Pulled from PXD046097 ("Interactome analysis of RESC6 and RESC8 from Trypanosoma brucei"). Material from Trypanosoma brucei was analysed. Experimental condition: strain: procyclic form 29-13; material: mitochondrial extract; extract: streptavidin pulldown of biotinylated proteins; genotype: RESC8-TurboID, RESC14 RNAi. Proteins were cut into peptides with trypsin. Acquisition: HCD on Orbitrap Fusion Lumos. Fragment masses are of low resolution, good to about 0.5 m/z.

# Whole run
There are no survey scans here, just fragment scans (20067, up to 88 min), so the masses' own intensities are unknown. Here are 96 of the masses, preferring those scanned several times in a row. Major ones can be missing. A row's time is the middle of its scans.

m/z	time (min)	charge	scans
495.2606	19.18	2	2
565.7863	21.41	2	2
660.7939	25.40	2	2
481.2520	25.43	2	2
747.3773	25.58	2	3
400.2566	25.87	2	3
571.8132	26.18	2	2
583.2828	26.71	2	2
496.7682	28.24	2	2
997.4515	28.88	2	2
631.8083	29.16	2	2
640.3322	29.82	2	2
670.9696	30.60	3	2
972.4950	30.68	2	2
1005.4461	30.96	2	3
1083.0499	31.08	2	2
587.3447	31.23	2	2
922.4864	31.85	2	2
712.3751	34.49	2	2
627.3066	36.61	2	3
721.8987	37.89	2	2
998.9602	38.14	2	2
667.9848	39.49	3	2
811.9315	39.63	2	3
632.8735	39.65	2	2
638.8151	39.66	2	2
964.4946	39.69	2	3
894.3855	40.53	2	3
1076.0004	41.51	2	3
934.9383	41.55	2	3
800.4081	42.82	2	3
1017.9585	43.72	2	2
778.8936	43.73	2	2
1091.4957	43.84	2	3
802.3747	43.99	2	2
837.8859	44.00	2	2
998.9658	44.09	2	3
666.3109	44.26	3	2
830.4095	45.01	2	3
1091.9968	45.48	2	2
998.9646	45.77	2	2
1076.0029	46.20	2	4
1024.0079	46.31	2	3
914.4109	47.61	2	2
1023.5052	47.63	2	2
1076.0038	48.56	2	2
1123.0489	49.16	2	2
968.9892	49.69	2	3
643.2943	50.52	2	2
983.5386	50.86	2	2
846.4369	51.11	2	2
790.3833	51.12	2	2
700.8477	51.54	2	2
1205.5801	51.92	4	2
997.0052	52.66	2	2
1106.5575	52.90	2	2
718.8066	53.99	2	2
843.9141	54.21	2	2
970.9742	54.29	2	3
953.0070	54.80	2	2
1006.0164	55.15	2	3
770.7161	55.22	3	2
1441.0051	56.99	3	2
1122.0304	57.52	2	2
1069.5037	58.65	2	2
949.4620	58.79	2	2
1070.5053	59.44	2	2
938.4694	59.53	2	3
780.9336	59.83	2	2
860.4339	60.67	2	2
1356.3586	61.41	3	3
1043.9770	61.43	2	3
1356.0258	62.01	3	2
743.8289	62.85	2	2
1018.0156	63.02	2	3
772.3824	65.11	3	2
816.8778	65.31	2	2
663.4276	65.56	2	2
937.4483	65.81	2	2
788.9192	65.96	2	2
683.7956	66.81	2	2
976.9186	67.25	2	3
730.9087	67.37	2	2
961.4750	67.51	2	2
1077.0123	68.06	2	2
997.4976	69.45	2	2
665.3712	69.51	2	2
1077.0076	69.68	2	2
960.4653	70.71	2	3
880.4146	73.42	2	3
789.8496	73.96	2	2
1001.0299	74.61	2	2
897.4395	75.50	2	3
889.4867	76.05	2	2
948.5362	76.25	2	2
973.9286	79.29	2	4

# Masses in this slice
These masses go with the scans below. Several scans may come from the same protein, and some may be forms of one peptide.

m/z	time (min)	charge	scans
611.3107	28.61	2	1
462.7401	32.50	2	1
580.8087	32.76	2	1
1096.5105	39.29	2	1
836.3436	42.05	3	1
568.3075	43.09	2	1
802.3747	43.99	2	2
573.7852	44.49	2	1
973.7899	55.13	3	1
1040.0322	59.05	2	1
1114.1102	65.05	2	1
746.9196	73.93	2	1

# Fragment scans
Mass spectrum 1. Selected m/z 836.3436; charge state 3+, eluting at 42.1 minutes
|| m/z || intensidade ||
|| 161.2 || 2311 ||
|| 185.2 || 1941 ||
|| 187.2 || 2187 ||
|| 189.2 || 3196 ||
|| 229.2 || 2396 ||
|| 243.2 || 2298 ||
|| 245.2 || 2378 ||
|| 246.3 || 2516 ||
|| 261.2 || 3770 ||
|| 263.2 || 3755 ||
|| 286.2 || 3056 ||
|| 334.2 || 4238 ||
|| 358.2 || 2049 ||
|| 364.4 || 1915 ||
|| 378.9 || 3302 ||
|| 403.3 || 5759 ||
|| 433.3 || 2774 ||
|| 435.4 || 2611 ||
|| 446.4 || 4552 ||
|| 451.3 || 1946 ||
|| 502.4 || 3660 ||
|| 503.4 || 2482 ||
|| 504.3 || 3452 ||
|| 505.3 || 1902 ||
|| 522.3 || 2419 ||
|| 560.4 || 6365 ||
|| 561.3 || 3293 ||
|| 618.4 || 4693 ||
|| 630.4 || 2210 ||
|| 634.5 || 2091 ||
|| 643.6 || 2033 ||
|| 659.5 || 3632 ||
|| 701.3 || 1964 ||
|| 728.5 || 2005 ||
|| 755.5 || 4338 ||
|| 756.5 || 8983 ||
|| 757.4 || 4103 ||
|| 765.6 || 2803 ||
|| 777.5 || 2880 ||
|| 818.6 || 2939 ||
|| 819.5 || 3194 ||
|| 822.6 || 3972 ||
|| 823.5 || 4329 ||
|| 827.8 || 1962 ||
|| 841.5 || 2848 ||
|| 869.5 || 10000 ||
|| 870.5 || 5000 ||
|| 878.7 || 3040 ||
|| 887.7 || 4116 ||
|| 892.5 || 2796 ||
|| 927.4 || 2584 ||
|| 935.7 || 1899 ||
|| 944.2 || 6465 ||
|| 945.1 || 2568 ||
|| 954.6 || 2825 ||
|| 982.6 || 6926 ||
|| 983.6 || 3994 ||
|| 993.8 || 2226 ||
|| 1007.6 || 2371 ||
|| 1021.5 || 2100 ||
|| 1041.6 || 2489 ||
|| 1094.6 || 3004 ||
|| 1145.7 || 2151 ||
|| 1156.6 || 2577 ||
First choice: STFDAVLEDEDEDNGDHGDGQGGK (prob. 99%)
Peak annotations:
m/z 944.2: y18++
m/z 618.4: y7
m/z 446.4: y5
m/z 755.5: y8
m/z 887.7: y17++
m/z 261.2: y3
m/z 504.3: b5-H2O
m/z 561.3: y6
m/z 189.2: b2
m/z 819.5: b15++
m/z 765.6: y15++
m/z 433.3: b4-H2O
m/z 927.4: y10
m/z 1156.6: y12
m/z 1041.6: y11
m/z 522.3: b5
m/z 161.2: a2
m/z 243.2: y3-H2O
m/z 993.8: y19++
m/z 187.2: y2-NH3
m/z 634.5: y13-H2O++
m/z 643.6: y13++
m/z 451.3: b4

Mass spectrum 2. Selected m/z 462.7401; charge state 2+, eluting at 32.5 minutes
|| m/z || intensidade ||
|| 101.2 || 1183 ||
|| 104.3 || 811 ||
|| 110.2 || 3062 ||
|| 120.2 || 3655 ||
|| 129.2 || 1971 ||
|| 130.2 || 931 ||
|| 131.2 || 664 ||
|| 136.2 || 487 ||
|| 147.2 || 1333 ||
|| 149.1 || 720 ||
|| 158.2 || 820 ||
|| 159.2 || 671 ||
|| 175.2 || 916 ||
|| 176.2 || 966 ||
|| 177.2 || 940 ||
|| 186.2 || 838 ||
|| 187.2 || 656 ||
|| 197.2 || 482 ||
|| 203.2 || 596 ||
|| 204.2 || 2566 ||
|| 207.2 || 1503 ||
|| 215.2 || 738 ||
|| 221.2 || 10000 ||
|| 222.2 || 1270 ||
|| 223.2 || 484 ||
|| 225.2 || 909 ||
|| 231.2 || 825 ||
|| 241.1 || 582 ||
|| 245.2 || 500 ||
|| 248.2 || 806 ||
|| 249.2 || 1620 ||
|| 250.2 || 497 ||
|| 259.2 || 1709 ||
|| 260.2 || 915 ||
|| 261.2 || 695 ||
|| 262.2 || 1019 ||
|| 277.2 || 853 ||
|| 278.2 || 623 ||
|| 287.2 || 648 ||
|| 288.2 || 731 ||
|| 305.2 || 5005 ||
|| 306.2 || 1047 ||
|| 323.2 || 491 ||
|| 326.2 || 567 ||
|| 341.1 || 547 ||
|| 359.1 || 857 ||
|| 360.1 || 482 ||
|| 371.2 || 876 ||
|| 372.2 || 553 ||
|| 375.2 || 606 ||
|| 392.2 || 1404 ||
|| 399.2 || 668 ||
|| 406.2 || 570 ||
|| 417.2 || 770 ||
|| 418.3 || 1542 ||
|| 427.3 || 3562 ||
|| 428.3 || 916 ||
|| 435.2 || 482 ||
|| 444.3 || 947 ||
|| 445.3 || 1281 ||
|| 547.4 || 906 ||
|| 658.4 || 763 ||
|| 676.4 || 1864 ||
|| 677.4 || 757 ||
First choice: TFEEITGK (prob. 99%)
Peak annotations:
m/z 221.2: a2
m/z 305.2: y3
m/z 120.2: imm F
m/z 204.2: y2
m/z 129.2: y1-H2O
m/z 676.4: y6
m/z 249.2: b2
m/z 418.3: y4
m/z 147.2: y1
m/z 547.4: y5
m/z 186.2: y2-H2O
m/z 231.2: b2-H2O
m/z 658.4: y6-H2O
m/z 677.4: y6 M+1
m/z 288.2: y3-NH3
m/z 287.2: y3-H2O

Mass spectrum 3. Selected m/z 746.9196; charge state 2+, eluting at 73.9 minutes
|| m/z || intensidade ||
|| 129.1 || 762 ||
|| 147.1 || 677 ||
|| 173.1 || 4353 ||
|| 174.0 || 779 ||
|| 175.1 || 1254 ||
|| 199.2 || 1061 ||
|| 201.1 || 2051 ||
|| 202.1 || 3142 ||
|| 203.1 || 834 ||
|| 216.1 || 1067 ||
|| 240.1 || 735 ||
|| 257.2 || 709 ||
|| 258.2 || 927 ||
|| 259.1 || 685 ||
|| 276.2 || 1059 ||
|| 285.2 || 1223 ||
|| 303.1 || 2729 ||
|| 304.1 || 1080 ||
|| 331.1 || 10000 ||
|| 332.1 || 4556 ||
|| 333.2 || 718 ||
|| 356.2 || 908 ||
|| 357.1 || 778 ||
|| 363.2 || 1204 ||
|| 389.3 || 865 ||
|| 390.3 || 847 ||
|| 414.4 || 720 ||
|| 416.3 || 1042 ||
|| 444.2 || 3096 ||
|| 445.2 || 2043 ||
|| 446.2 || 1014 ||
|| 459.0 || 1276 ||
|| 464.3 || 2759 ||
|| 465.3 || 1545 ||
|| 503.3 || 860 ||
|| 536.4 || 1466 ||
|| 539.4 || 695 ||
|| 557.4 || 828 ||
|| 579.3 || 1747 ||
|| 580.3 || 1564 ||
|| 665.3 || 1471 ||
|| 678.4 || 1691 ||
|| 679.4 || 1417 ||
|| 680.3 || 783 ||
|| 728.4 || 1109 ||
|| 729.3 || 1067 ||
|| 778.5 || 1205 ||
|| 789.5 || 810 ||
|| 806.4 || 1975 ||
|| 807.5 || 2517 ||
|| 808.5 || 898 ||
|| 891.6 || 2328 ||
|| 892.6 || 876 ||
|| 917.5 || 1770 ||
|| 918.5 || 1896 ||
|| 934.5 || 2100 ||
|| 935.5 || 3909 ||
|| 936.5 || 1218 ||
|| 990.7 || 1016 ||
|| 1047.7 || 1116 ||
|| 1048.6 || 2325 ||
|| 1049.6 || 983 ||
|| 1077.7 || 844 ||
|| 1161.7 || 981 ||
First choice: SLTNSVLIEFLEK (prob. 99%)
Peak annotations:
m/z 173.1: a2
m/z 891.6: y7
m/z 201.1: b2
m/z 665.3: y5
m/z 536.4: y4
m/z 778.5: y6
m/z 276.2: y2
m/z 416.3: b4
m/z 990.7: y8
m/z 258.2: y2-H2O
m/z 892.6: y7 M+1
m/z 389.3: y3
m/z 503.3: b5
m/z 1077.7: y9
m/z 129.1: y1-H2O
m/z 539.4: y9++
m/z 147.1: y1

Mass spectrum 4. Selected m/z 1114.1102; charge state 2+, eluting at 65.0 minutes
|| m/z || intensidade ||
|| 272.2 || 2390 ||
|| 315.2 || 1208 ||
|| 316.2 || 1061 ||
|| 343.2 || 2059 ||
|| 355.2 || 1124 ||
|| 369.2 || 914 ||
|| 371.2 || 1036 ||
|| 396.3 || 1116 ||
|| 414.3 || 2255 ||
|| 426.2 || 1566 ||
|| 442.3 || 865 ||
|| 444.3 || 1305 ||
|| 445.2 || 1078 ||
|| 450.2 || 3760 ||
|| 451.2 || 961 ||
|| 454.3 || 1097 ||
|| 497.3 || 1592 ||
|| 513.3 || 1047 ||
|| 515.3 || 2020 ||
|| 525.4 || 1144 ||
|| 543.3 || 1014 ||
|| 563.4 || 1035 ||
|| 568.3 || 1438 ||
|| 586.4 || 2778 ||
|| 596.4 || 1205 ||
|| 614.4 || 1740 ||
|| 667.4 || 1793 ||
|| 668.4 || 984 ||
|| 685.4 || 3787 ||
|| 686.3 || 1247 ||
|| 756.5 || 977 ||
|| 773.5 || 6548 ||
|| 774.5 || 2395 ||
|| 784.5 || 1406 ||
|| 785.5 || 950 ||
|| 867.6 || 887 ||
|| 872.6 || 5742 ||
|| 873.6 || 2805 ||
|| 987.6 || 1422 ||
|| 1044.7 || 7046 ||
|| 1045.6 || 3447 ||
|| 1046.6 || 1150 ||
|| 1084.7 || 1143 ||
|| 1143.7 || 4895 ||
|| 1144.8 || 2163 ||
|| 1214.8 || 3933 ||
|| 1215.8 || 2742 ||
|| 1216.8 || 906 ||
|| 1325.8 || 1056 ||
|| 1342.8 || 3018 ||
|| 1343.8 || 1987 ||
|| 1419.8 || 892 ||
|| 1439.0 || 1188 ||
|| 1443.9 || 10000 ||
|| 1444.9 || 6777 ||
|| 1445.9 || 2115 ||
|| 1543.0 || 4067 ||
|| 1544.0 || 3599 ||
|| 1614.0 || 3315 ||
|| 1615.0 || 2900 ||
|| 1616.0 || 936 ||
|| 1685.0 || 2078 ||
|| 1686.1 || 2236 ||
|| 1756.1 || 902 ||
First choice: VGDVTAAAVTQAVGDVPLISTSR (prob. 99%)
Peak annotations:
m/z 1443.9: y14
m/z 1044.7: y10
m/z 1444.9: y14 M+1
m/z 773.5: y7
m/z 872.6: y8
m/z 1143.7: y11
m/z 1543.0: y15
m/z 1214.8: y12
m/z 685.4: b8
m/z 450.2: y4
m/z 1544.0: y15 M+1
m/z 1045.6: y10 M+1
m/z 1614.0: y16
m/z 1342.8: y13
m/z 1615.0: y16 M+1
m/z 873.6: y8 M+1
m/z 586.4: a7
m/z 1215.8: y12 M+1
m/z 774.5: y7 M+1
m/z 272.2: b3
m/z 1686.1: y17 M+1
m/z 1144.8: y11 M+1
m/z 1685.0: y17
m/z 343.2: a4
m/z 515.3: a6
m/z 1343.8: y13 M+1
m/z 667.4: b8-H2O
m/z 614.4: b7
m/z 987.6: y9
m/z 784.5: b9
m/z 444.3: a5
m/z 686.3: b8 M+1
m/z 596.4: b7-H2O
m/z 525.4: b6-H2O
m/z 1084.7: b12
m/z 454.3: b5-H2O
m/z 1325.8: y13-NH3
m/z 371.2: b4
m/z 563.4: y5
m/z 543.3: b6
m/z 668.4: b8-H2O M+1
m/z 756.5: a9 or y7-NH3
m/z 451.2: y4 M+1
m/z 1756.1: y18
m/z 867.6: b10-H2O

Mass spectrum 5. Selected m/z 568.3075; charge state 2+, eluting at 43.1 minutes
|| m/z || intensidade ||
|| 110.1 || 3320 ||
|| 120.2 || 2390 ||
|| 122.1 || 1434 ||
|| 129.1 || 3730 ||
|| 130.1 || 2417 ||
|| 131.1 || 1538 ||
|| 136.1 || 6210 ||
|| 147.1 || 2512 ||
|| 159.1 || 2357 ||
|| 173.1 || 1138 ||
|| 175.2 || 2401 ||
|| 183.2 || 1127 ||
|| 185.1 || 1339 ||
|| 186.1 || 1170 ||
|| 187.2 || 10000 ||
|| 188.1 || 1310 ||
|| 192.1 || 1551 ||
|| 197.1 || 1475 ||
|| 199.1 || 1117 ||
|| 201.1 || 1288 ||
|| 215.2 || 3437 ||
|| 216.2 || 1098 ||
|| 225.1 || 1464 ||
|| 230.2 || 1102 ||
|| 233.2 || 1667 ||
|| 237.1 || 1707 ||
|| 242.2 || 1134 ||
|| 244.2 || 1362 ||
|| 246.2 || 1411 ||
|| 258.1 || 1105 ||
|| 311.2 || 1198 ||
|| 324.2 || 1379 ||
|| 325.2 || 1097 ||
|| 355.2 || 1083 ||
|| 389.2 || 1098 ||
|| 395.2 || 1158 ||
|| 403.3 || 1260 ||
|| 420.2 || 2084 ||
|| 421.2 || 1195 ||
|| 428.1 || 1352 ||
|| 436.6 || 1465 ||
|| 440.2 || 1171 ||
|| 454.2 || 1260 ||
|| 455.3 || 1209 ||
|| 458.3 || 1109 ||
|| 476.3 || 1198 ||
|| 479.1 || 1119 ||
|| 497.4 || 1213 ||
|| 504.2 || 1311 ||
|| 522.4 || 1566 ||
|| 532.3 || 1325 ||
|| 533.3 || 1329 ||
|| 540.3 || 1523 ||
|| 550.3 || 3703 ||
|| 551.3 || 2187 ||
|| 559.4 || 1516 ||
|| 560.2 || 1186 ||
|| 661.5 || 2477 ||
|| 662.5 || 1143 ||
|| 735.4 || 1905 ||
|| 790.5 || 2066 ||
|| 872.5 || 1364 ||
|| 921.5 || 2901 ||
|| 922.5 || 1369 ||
First choice: TLMEGAISSVK (prob. 99%)
Peak annotations:
m/z 187.2: a2
m/z 129.1: y1-H2O
m/z 215.2: b2
m/z 921.5: y9
m/z 147.1: y1
m/z 661.5: y7
m/z 420.2: y4
m/z 790.5: y8
m/z 559.4: prec-H2O++
m/z 197.1: b2-H2O
m/z 246.2: y2
m/z 922.5: y9 M+1
m/z 872.5: b9-H2O
m/z 533.3: y5
m/z 532.3: b5
m/z 403.3: y4-NH3
m/z 662.5: y7 M+1

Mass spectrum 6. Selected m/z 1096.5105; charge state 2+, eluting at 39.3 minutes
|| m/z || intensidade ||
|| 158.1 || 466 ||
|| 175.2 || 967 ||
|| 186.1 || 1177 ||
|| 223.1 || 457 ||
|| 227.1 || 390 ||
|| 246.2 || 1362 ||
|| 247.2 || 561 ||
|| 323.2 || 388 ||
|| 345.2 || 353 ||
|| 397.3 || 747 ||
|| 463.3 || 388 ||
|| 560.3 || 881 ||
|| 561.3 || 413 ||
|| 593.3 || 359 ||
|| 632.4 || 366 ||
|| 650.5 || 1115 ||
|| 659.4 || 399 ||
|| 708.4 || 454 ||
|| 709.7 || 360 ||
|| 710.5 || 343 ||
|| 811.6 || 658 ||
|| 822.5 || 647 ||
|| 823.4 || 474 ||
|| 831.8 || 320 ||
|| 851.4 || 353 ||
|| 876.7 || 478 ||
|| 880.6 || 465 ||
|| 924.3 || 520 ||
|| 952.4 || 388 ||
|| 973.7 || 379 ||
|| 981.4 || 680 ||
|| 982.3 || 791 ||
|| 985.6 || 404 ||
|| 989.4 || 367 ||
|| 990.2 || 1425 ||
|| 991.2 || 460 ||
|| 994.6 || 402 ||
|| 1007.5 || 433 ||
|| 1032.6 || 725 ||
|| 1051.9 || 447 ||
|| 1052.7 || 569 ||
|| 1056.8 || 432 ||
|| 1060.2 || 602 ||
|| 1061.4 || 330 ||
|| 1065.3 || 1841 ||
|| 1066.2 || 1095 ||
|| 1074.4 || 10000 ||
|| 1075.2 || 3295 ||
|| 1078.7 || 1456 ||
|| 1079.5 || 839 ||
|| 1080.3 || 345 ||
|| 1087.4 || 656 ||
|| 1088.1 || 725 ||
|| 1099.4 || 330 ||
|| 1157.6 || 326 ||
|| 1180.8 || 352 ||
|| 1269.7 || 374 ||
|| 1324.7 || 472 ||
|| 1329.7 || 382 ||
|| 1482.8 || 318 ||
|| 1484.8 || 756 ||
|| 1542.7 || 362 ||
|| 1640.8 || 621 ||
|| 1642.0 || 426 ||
First choice: NVPEMHSQGLNYGDGPVYSK (prob. 99%)
Peak annotations:
m/z 990.2: y18++
m/z 186.1: a2
m/z 650.5: y6
m/z 1484.8: y14
m/z 397.3: y3
m/z 811.6: y15++
m/z 822.5: y8
m/z 708.4: b6
m/z 985.6: y9
m/z 952.4: a9
m/z 1269.7: y12
m/z 632.4: y6-H2O
m/z 1542.7: b14
m/z 593.3: y5
m/z 1099.4: y10

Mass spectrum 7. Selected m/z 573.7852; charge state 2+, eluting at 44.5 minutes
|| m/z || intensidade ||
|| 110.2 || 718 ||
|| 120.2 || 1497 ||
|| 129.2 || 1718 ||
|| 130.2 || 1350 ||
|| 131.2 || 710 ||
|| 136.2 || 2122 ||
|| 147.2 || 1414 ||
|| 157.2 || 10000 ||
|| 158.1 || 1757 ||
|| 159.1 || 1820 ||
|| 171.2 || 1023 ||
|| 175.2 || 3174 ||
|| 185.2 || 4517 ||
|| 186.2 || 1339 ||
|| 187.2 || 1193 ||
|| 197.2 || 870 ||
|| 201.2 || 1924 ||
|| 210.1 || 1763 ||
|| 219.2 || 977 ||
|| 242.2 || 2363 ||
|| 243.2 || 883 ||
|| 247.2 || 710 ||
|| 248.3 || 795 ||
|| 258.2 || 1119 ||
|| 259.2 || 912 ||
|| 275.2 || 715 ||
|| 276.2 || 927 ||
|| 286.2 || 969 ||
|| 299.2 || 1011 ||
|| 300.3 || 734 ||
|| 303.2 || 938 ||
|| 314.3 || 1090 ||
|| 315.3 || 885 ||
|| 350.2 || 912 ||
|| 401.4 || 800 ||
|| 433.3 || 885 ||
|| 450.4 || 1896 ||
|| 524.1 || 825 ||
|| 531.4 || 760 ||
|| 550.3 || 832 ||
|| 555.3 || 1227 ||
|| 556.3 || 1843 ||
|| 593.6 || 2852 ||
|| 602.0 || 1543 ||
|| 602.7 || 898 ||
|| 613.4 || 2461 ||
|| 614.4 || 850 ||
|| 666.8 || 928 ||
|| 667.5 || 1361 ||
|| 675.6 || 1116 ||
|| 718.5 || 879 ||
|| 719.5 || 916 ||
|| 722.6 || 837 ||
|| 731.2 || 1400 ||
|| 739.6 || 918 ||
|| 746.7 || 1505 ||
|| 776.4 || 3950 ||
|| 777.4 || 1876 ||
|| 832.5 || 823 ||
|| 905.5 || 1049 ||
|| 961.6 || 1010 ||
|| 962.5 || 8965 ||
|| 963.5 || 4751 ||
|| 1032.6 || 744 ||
First choice: ALGEYYFQR (prob. 99%)
Peak annotations:
m/z 157.2: a2
m/z 962.5: y7
m/z 963.5: y7 M+1
m/z 185.2: b2
m/z 776.4: y5
m/z 175.2: y1
m/z 613.4: y4
m/z 242.2: b3
m/z 136.2: imm Y
m/z 450.4: y3
m/z 777.4: y5 M+1
m/z 120.2: imm F
m/z 905.5: y6
m/z 286.2: y2-NH3
m/z 303.2: y2
m/z 433.3: y3-NH3
m/z 614.4: y4 M+1

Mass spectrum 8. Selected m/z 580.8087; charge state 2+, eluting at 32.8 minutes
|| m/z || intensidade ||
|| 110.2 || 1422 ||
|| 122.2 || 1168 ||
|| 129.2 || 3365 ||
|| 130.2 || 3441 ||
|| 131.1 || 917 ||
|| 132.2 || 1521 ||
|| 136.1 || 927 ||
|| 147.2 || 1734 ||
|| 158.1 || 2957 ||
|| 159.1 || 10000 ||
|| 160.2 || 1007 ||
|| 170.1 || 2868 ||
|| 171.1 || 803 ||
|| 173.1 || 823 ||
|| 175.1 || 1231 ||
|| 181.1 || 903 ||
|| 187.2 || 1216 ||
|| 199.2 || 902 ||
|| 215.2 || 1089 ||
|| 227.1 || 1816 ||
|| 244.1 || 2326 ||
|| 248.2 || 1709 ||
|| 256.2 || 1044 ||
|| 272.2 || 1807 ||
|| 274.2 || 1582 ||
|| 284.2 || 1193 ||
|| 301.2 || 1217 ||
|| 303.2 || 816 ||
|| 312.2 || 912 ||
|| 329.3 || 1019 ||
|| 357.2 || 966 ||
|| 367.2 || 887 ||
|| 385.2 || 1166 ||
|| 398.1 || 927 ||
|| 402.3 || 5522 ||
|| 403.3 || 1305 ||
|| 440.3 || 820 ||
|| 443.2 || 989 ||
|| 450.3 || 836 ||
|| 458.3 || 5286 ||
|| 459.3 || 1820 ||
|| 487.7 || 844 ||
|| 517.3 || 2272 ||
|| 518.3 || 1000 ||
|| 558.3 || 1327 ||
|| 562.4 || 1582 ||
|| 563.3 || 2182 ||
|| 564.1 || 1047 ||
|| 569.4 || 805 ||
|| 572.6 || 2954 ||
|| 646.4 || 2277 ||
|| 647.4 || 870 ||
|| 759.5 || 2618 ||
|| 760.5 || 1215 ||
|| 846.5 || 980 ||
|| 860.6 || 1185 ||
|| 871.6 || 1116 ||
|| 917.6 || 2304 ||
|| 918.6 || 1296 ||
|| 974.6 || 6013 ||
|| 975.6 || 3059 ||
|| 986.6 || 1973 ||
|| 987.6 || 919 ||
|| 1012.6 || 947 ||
First choice: WGGTLEDVRK (prob. 99%)
Peak annotations:
m/z 974.6: y9
m/z 402.3: y3
m/z 130.2: y1-NH3
m/z 129.2: y1-H2O
m/z 975.6: y9 M+1
m/z 759.5: y6
m/z 244.1: b2
m/z 917.6: y8
m/z 646.4: y5
m/z 517.3: y4
m/z 986.6: a9
m/z 147.2: y1
m/z 403.3: y3 M+1
m/z 918.6: y8 M+1
m/z 301.2: b3
m/z 760.5: y6 M+1
m/z 860.6: y7
m/z 518.3: y4 M+1
m/z 647.4: y5 M+1
m/z 303.2: y2

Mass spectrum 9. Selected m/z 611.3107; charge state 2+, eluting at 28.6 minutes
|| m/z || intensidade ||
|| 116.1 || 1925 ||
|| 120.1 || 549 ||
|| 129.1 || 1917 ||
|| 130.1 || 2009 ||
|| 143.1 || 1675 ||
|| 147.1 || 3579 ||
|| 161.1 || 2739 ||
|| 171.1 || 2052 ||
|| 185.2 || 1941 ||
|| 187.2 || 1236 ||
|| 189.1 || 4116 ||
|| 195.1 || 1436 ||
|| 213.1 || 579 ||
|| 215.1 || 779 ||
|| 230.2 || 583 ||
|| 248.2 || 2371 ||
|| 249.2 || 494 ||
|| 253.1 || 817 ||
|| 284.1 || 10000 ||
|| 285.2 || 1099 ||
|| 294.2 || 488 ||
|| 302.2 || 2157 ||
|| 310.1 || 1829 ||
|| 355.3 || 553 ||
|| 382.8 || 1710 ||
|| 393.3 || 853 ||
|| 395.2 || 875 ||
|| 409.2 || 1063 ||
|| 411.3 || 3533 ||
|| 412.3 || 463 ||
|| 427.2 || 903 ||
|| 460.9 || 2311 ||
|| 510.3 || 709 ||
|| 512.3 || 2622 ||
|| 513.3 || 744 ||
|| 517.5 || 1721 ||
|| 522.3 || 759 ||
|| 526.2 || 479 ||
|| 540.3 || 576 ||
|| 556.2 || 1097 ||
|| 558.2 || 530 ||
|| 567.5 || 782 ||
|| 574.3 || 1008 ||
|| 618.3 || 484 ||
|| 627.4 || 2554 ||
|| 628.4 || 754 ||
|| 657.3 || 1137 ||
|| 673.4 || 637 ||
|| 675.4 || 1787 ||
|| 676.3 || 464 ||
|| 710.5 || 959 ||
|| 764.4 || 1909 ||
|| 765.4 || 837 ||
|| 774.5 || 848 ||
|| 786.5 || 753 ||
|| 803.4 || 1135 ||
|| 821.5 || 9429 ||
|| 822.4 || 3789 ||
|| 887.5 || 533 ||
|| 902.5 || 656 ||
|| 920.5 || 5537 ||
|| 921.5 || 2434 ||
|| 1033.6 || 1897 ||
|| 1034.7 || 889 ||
First choice: no confident match

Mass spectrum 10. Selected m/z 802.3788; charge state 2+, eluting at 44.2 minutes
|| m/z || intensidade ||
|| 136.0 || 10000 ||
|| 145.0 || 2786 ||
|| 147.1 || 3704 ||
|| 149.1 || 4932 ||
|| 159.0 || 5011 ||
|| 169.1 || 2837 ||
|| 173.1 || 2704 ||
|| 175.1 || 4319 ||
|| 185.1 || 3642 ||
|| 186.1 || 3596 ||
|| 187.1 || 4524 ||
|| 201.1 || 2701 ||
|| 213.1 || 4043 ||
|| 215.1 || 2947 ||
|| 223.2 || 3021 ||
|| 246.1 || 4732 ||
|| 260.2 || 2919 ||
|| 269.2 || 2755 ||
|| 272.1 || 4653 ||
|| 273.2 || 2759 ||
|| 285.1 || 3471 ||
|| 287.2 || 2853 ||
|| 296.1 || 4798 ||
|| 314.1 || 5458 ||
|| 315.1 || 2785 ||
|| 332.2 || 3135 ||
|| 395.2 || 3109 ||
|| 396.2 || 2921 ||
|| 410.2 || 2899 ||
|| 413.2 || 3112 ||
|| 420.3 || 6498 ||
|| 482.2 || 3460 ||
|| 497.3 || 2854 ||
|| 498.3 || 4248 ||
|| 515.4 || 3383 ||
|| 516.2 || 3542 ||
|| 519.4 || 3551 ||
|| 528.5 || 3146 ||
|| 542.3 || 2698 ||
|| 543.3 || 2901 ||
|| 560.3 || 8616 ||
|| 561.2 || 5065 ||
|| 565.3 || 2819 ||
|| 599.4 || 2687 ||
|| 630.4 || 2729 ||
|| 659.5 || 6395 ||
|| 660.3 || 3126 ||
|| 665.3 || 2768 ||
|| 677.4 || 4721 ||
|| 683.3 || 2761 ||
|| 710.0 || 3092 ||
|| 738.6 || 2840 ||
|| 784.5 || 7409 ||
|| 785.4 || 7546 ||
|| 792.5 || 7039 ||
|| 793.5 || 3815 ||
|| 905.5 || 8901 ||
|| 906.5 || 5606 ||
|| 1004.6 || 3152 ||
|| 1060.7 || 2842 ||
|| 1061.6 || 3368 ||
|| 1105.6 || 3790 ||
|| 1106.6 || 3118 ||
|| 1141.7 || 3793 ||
First choice: DGNPDTVLDSAVGTDK (prob. 99%)
Peak annotations:
m/z 905.5: y9
m/z 792.5: y8
m/z 420.3: y4
m/z 659.5: y13++
m/z 906.5: y9 M+1
m/z 677.4: y7
m/z 1105.6: y11
m/z 147.1: y1
m/z 519.4: y5
m/z 482.2: b5-NH3
m/z 1004.6: y10
m/z 1106.6: y11 M+1
m/z 287.2: b3
m/z 145.0: a2
m/z 269.2: b3-H2O
m/z 173.1: b2

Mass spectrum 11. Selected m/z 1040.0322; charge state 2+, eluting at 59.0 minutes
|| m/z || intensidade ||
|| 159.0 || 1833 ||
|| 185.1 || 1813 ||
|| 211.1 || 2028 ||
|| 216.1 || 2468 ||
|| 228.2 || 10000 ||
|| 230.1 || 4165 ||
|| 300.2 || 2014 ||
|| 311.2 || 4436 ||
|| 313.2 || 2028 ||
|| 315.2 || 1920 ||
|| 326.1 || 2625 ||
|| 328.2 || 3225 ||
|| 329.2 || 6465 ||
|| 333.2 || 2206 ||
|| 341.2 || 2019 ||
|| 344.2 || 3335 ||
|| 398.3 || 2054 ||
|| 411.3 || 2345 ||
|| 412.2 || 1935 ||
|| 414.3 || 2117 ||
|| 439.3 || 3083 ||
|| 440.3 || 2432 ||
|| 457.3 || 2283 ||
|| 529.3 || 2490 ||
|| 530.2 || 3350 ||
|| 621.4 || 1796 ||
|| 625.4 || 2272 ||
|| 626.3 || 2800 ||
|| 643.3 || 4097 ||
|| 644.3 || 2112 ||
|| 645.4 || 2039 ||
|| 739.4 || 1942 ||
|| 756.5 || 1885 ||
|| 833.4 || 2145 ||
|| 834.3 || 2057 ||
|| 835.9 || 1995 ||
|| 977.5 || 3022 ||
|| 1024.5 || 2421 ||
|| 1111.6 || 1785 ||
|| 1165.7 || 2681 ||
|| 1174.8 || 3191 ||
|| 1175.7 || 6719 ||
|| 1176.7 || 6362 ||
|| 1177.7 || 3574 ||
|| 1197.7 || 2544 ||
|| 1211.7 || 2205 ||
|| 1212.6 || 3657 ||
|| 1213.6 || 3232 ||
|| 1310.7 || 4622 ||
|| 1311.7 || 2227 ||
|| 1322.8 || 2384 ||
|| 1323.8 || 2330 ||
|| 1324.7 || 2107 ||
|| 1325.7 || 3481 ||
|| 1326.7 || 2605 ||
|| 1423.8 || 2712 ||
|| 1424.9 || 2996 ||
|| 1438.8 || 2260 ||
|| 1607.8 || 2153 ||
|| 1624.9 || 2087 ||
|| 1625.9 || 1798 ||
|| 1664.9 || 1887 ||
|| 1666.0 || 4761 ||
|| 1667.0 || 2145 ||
First choice: no peptide assigned

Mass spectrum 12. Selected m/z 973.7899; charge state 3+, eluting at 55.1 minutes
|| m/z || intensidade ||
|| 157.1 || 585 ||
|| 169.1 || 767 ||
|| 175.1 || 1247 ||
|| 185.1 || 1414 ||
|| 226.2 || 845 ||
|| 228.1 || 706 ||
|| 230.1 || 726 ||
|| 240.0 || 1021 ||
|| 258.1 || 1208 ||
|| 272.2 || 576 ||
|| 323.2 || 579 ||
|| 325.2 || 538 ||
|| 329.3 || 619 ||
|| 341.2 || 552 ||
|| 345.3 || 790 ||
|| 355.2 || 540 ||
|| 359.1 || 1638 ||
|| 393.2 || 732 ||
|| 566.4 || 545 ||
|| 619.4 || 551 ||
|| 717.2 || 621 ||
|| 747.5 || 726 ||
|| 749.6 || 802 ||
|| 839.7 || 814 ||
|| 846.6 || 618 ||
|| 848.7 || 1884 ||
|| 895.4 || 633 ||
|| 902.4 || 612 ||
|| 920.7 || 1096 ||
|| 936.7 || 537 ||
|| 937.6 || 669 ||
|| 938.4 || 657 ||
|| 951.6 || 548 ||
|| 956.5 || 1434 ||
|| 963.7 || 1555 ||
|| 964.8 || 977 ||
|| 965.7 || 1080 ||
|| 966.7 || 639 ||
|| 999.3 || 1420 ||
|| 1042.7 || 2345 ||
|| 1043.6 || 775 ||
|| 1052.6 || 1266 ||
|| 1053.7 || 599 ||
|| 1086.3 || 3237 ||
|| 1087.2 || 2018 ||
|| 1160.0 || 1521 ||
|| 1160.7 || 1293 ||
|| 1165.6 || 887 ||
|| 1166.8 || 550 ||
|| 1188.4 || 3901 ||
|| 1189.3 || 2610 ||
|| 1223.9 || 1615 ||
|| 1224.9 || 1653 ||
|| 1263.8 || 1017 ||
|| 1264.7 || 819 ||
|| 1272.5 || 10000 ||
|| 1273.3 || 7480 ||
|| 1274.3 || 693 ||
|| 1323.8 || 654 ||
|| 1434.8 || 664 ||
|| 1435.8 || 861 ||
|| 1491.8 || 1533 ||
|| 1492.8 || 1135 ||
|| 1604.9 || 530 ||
First choice: SSTTPAGFSSASFTAGLGEENERLESMR (prob. 90%)
Peak annotations:
m/z 1272.5: y24++
m/z 1188.4: y22++
m/z 1086.3: y20++
m/z 1042.7: y19++
m/z 848.7: y24+++
m/z 359.1: b4-H2O
m/z 1223.9: y23++
m/z 963.7: y17++
m/z 1160.0: y21++
m/z 999.3: y18++
m/z 175.1: y1 or b2
m/z 258.1: b3-H2O
m/z 393.2: y3
m/z 895.4: a10
m/z 846.6: y15++
m/z 902.4: y7-H2O

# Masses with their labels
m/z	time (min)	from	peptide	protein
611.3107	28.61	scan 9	not assigned	-
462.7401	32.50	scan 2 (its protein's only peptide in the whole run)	TFEEITGK	Tb08.30P3.120 (rests on one peptide)
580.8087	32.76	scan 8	WGGTLEDVRK	Tb03.30P12.300
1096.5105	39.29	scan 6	NVPEMHSQGLNYGDGPVYSK	Tb04.3M17.610
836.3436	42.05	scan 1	STFDAVLEDEDEDNGDHGDGQGGK	Tb05.29K2.440
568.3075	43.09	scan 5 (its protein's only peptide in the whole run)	TLMEGAISSVK	Tb03.30P12.360 (rests on one peptide)
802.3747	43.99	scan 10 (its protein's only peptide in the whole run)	DGNPDTVLDSAVGTDK	Uncharacterized protein (Q38DC0) (rests on one peptide)
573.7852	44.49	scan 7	ALGEYYFQR	Tb03.30P12.300
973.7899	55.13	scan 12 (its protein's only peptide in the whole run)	SSTTPAGFSSASFTAGLGEENERLESMR	Uncharacterized protein (Q38C99) (rests on one peptide)
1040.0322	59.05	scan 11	not assigned	-
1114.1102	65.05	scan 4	VGDVTAAAVTQAVGDVPLISTSR	Tb04.3M17.610
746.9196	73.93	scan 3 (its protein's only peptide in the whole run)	SLTNSVLIEFLEK	Tb07.27E10.660 (rests on one peptide)

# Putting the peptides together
- Scans 4 and 6: 2 peptides of DUF7759 domain-containing protein (Tb04.3M17.610, Q584J4). These scans cover residues 310-329 and 1231-1253 of its 1378 residues.
- Scans 7 and 8: 2 peptides of Uncharacterized protein (Tb03.30P12.300, Q57ZE2). These scans cover residues 27-35 and 84-93 of its 145 residues.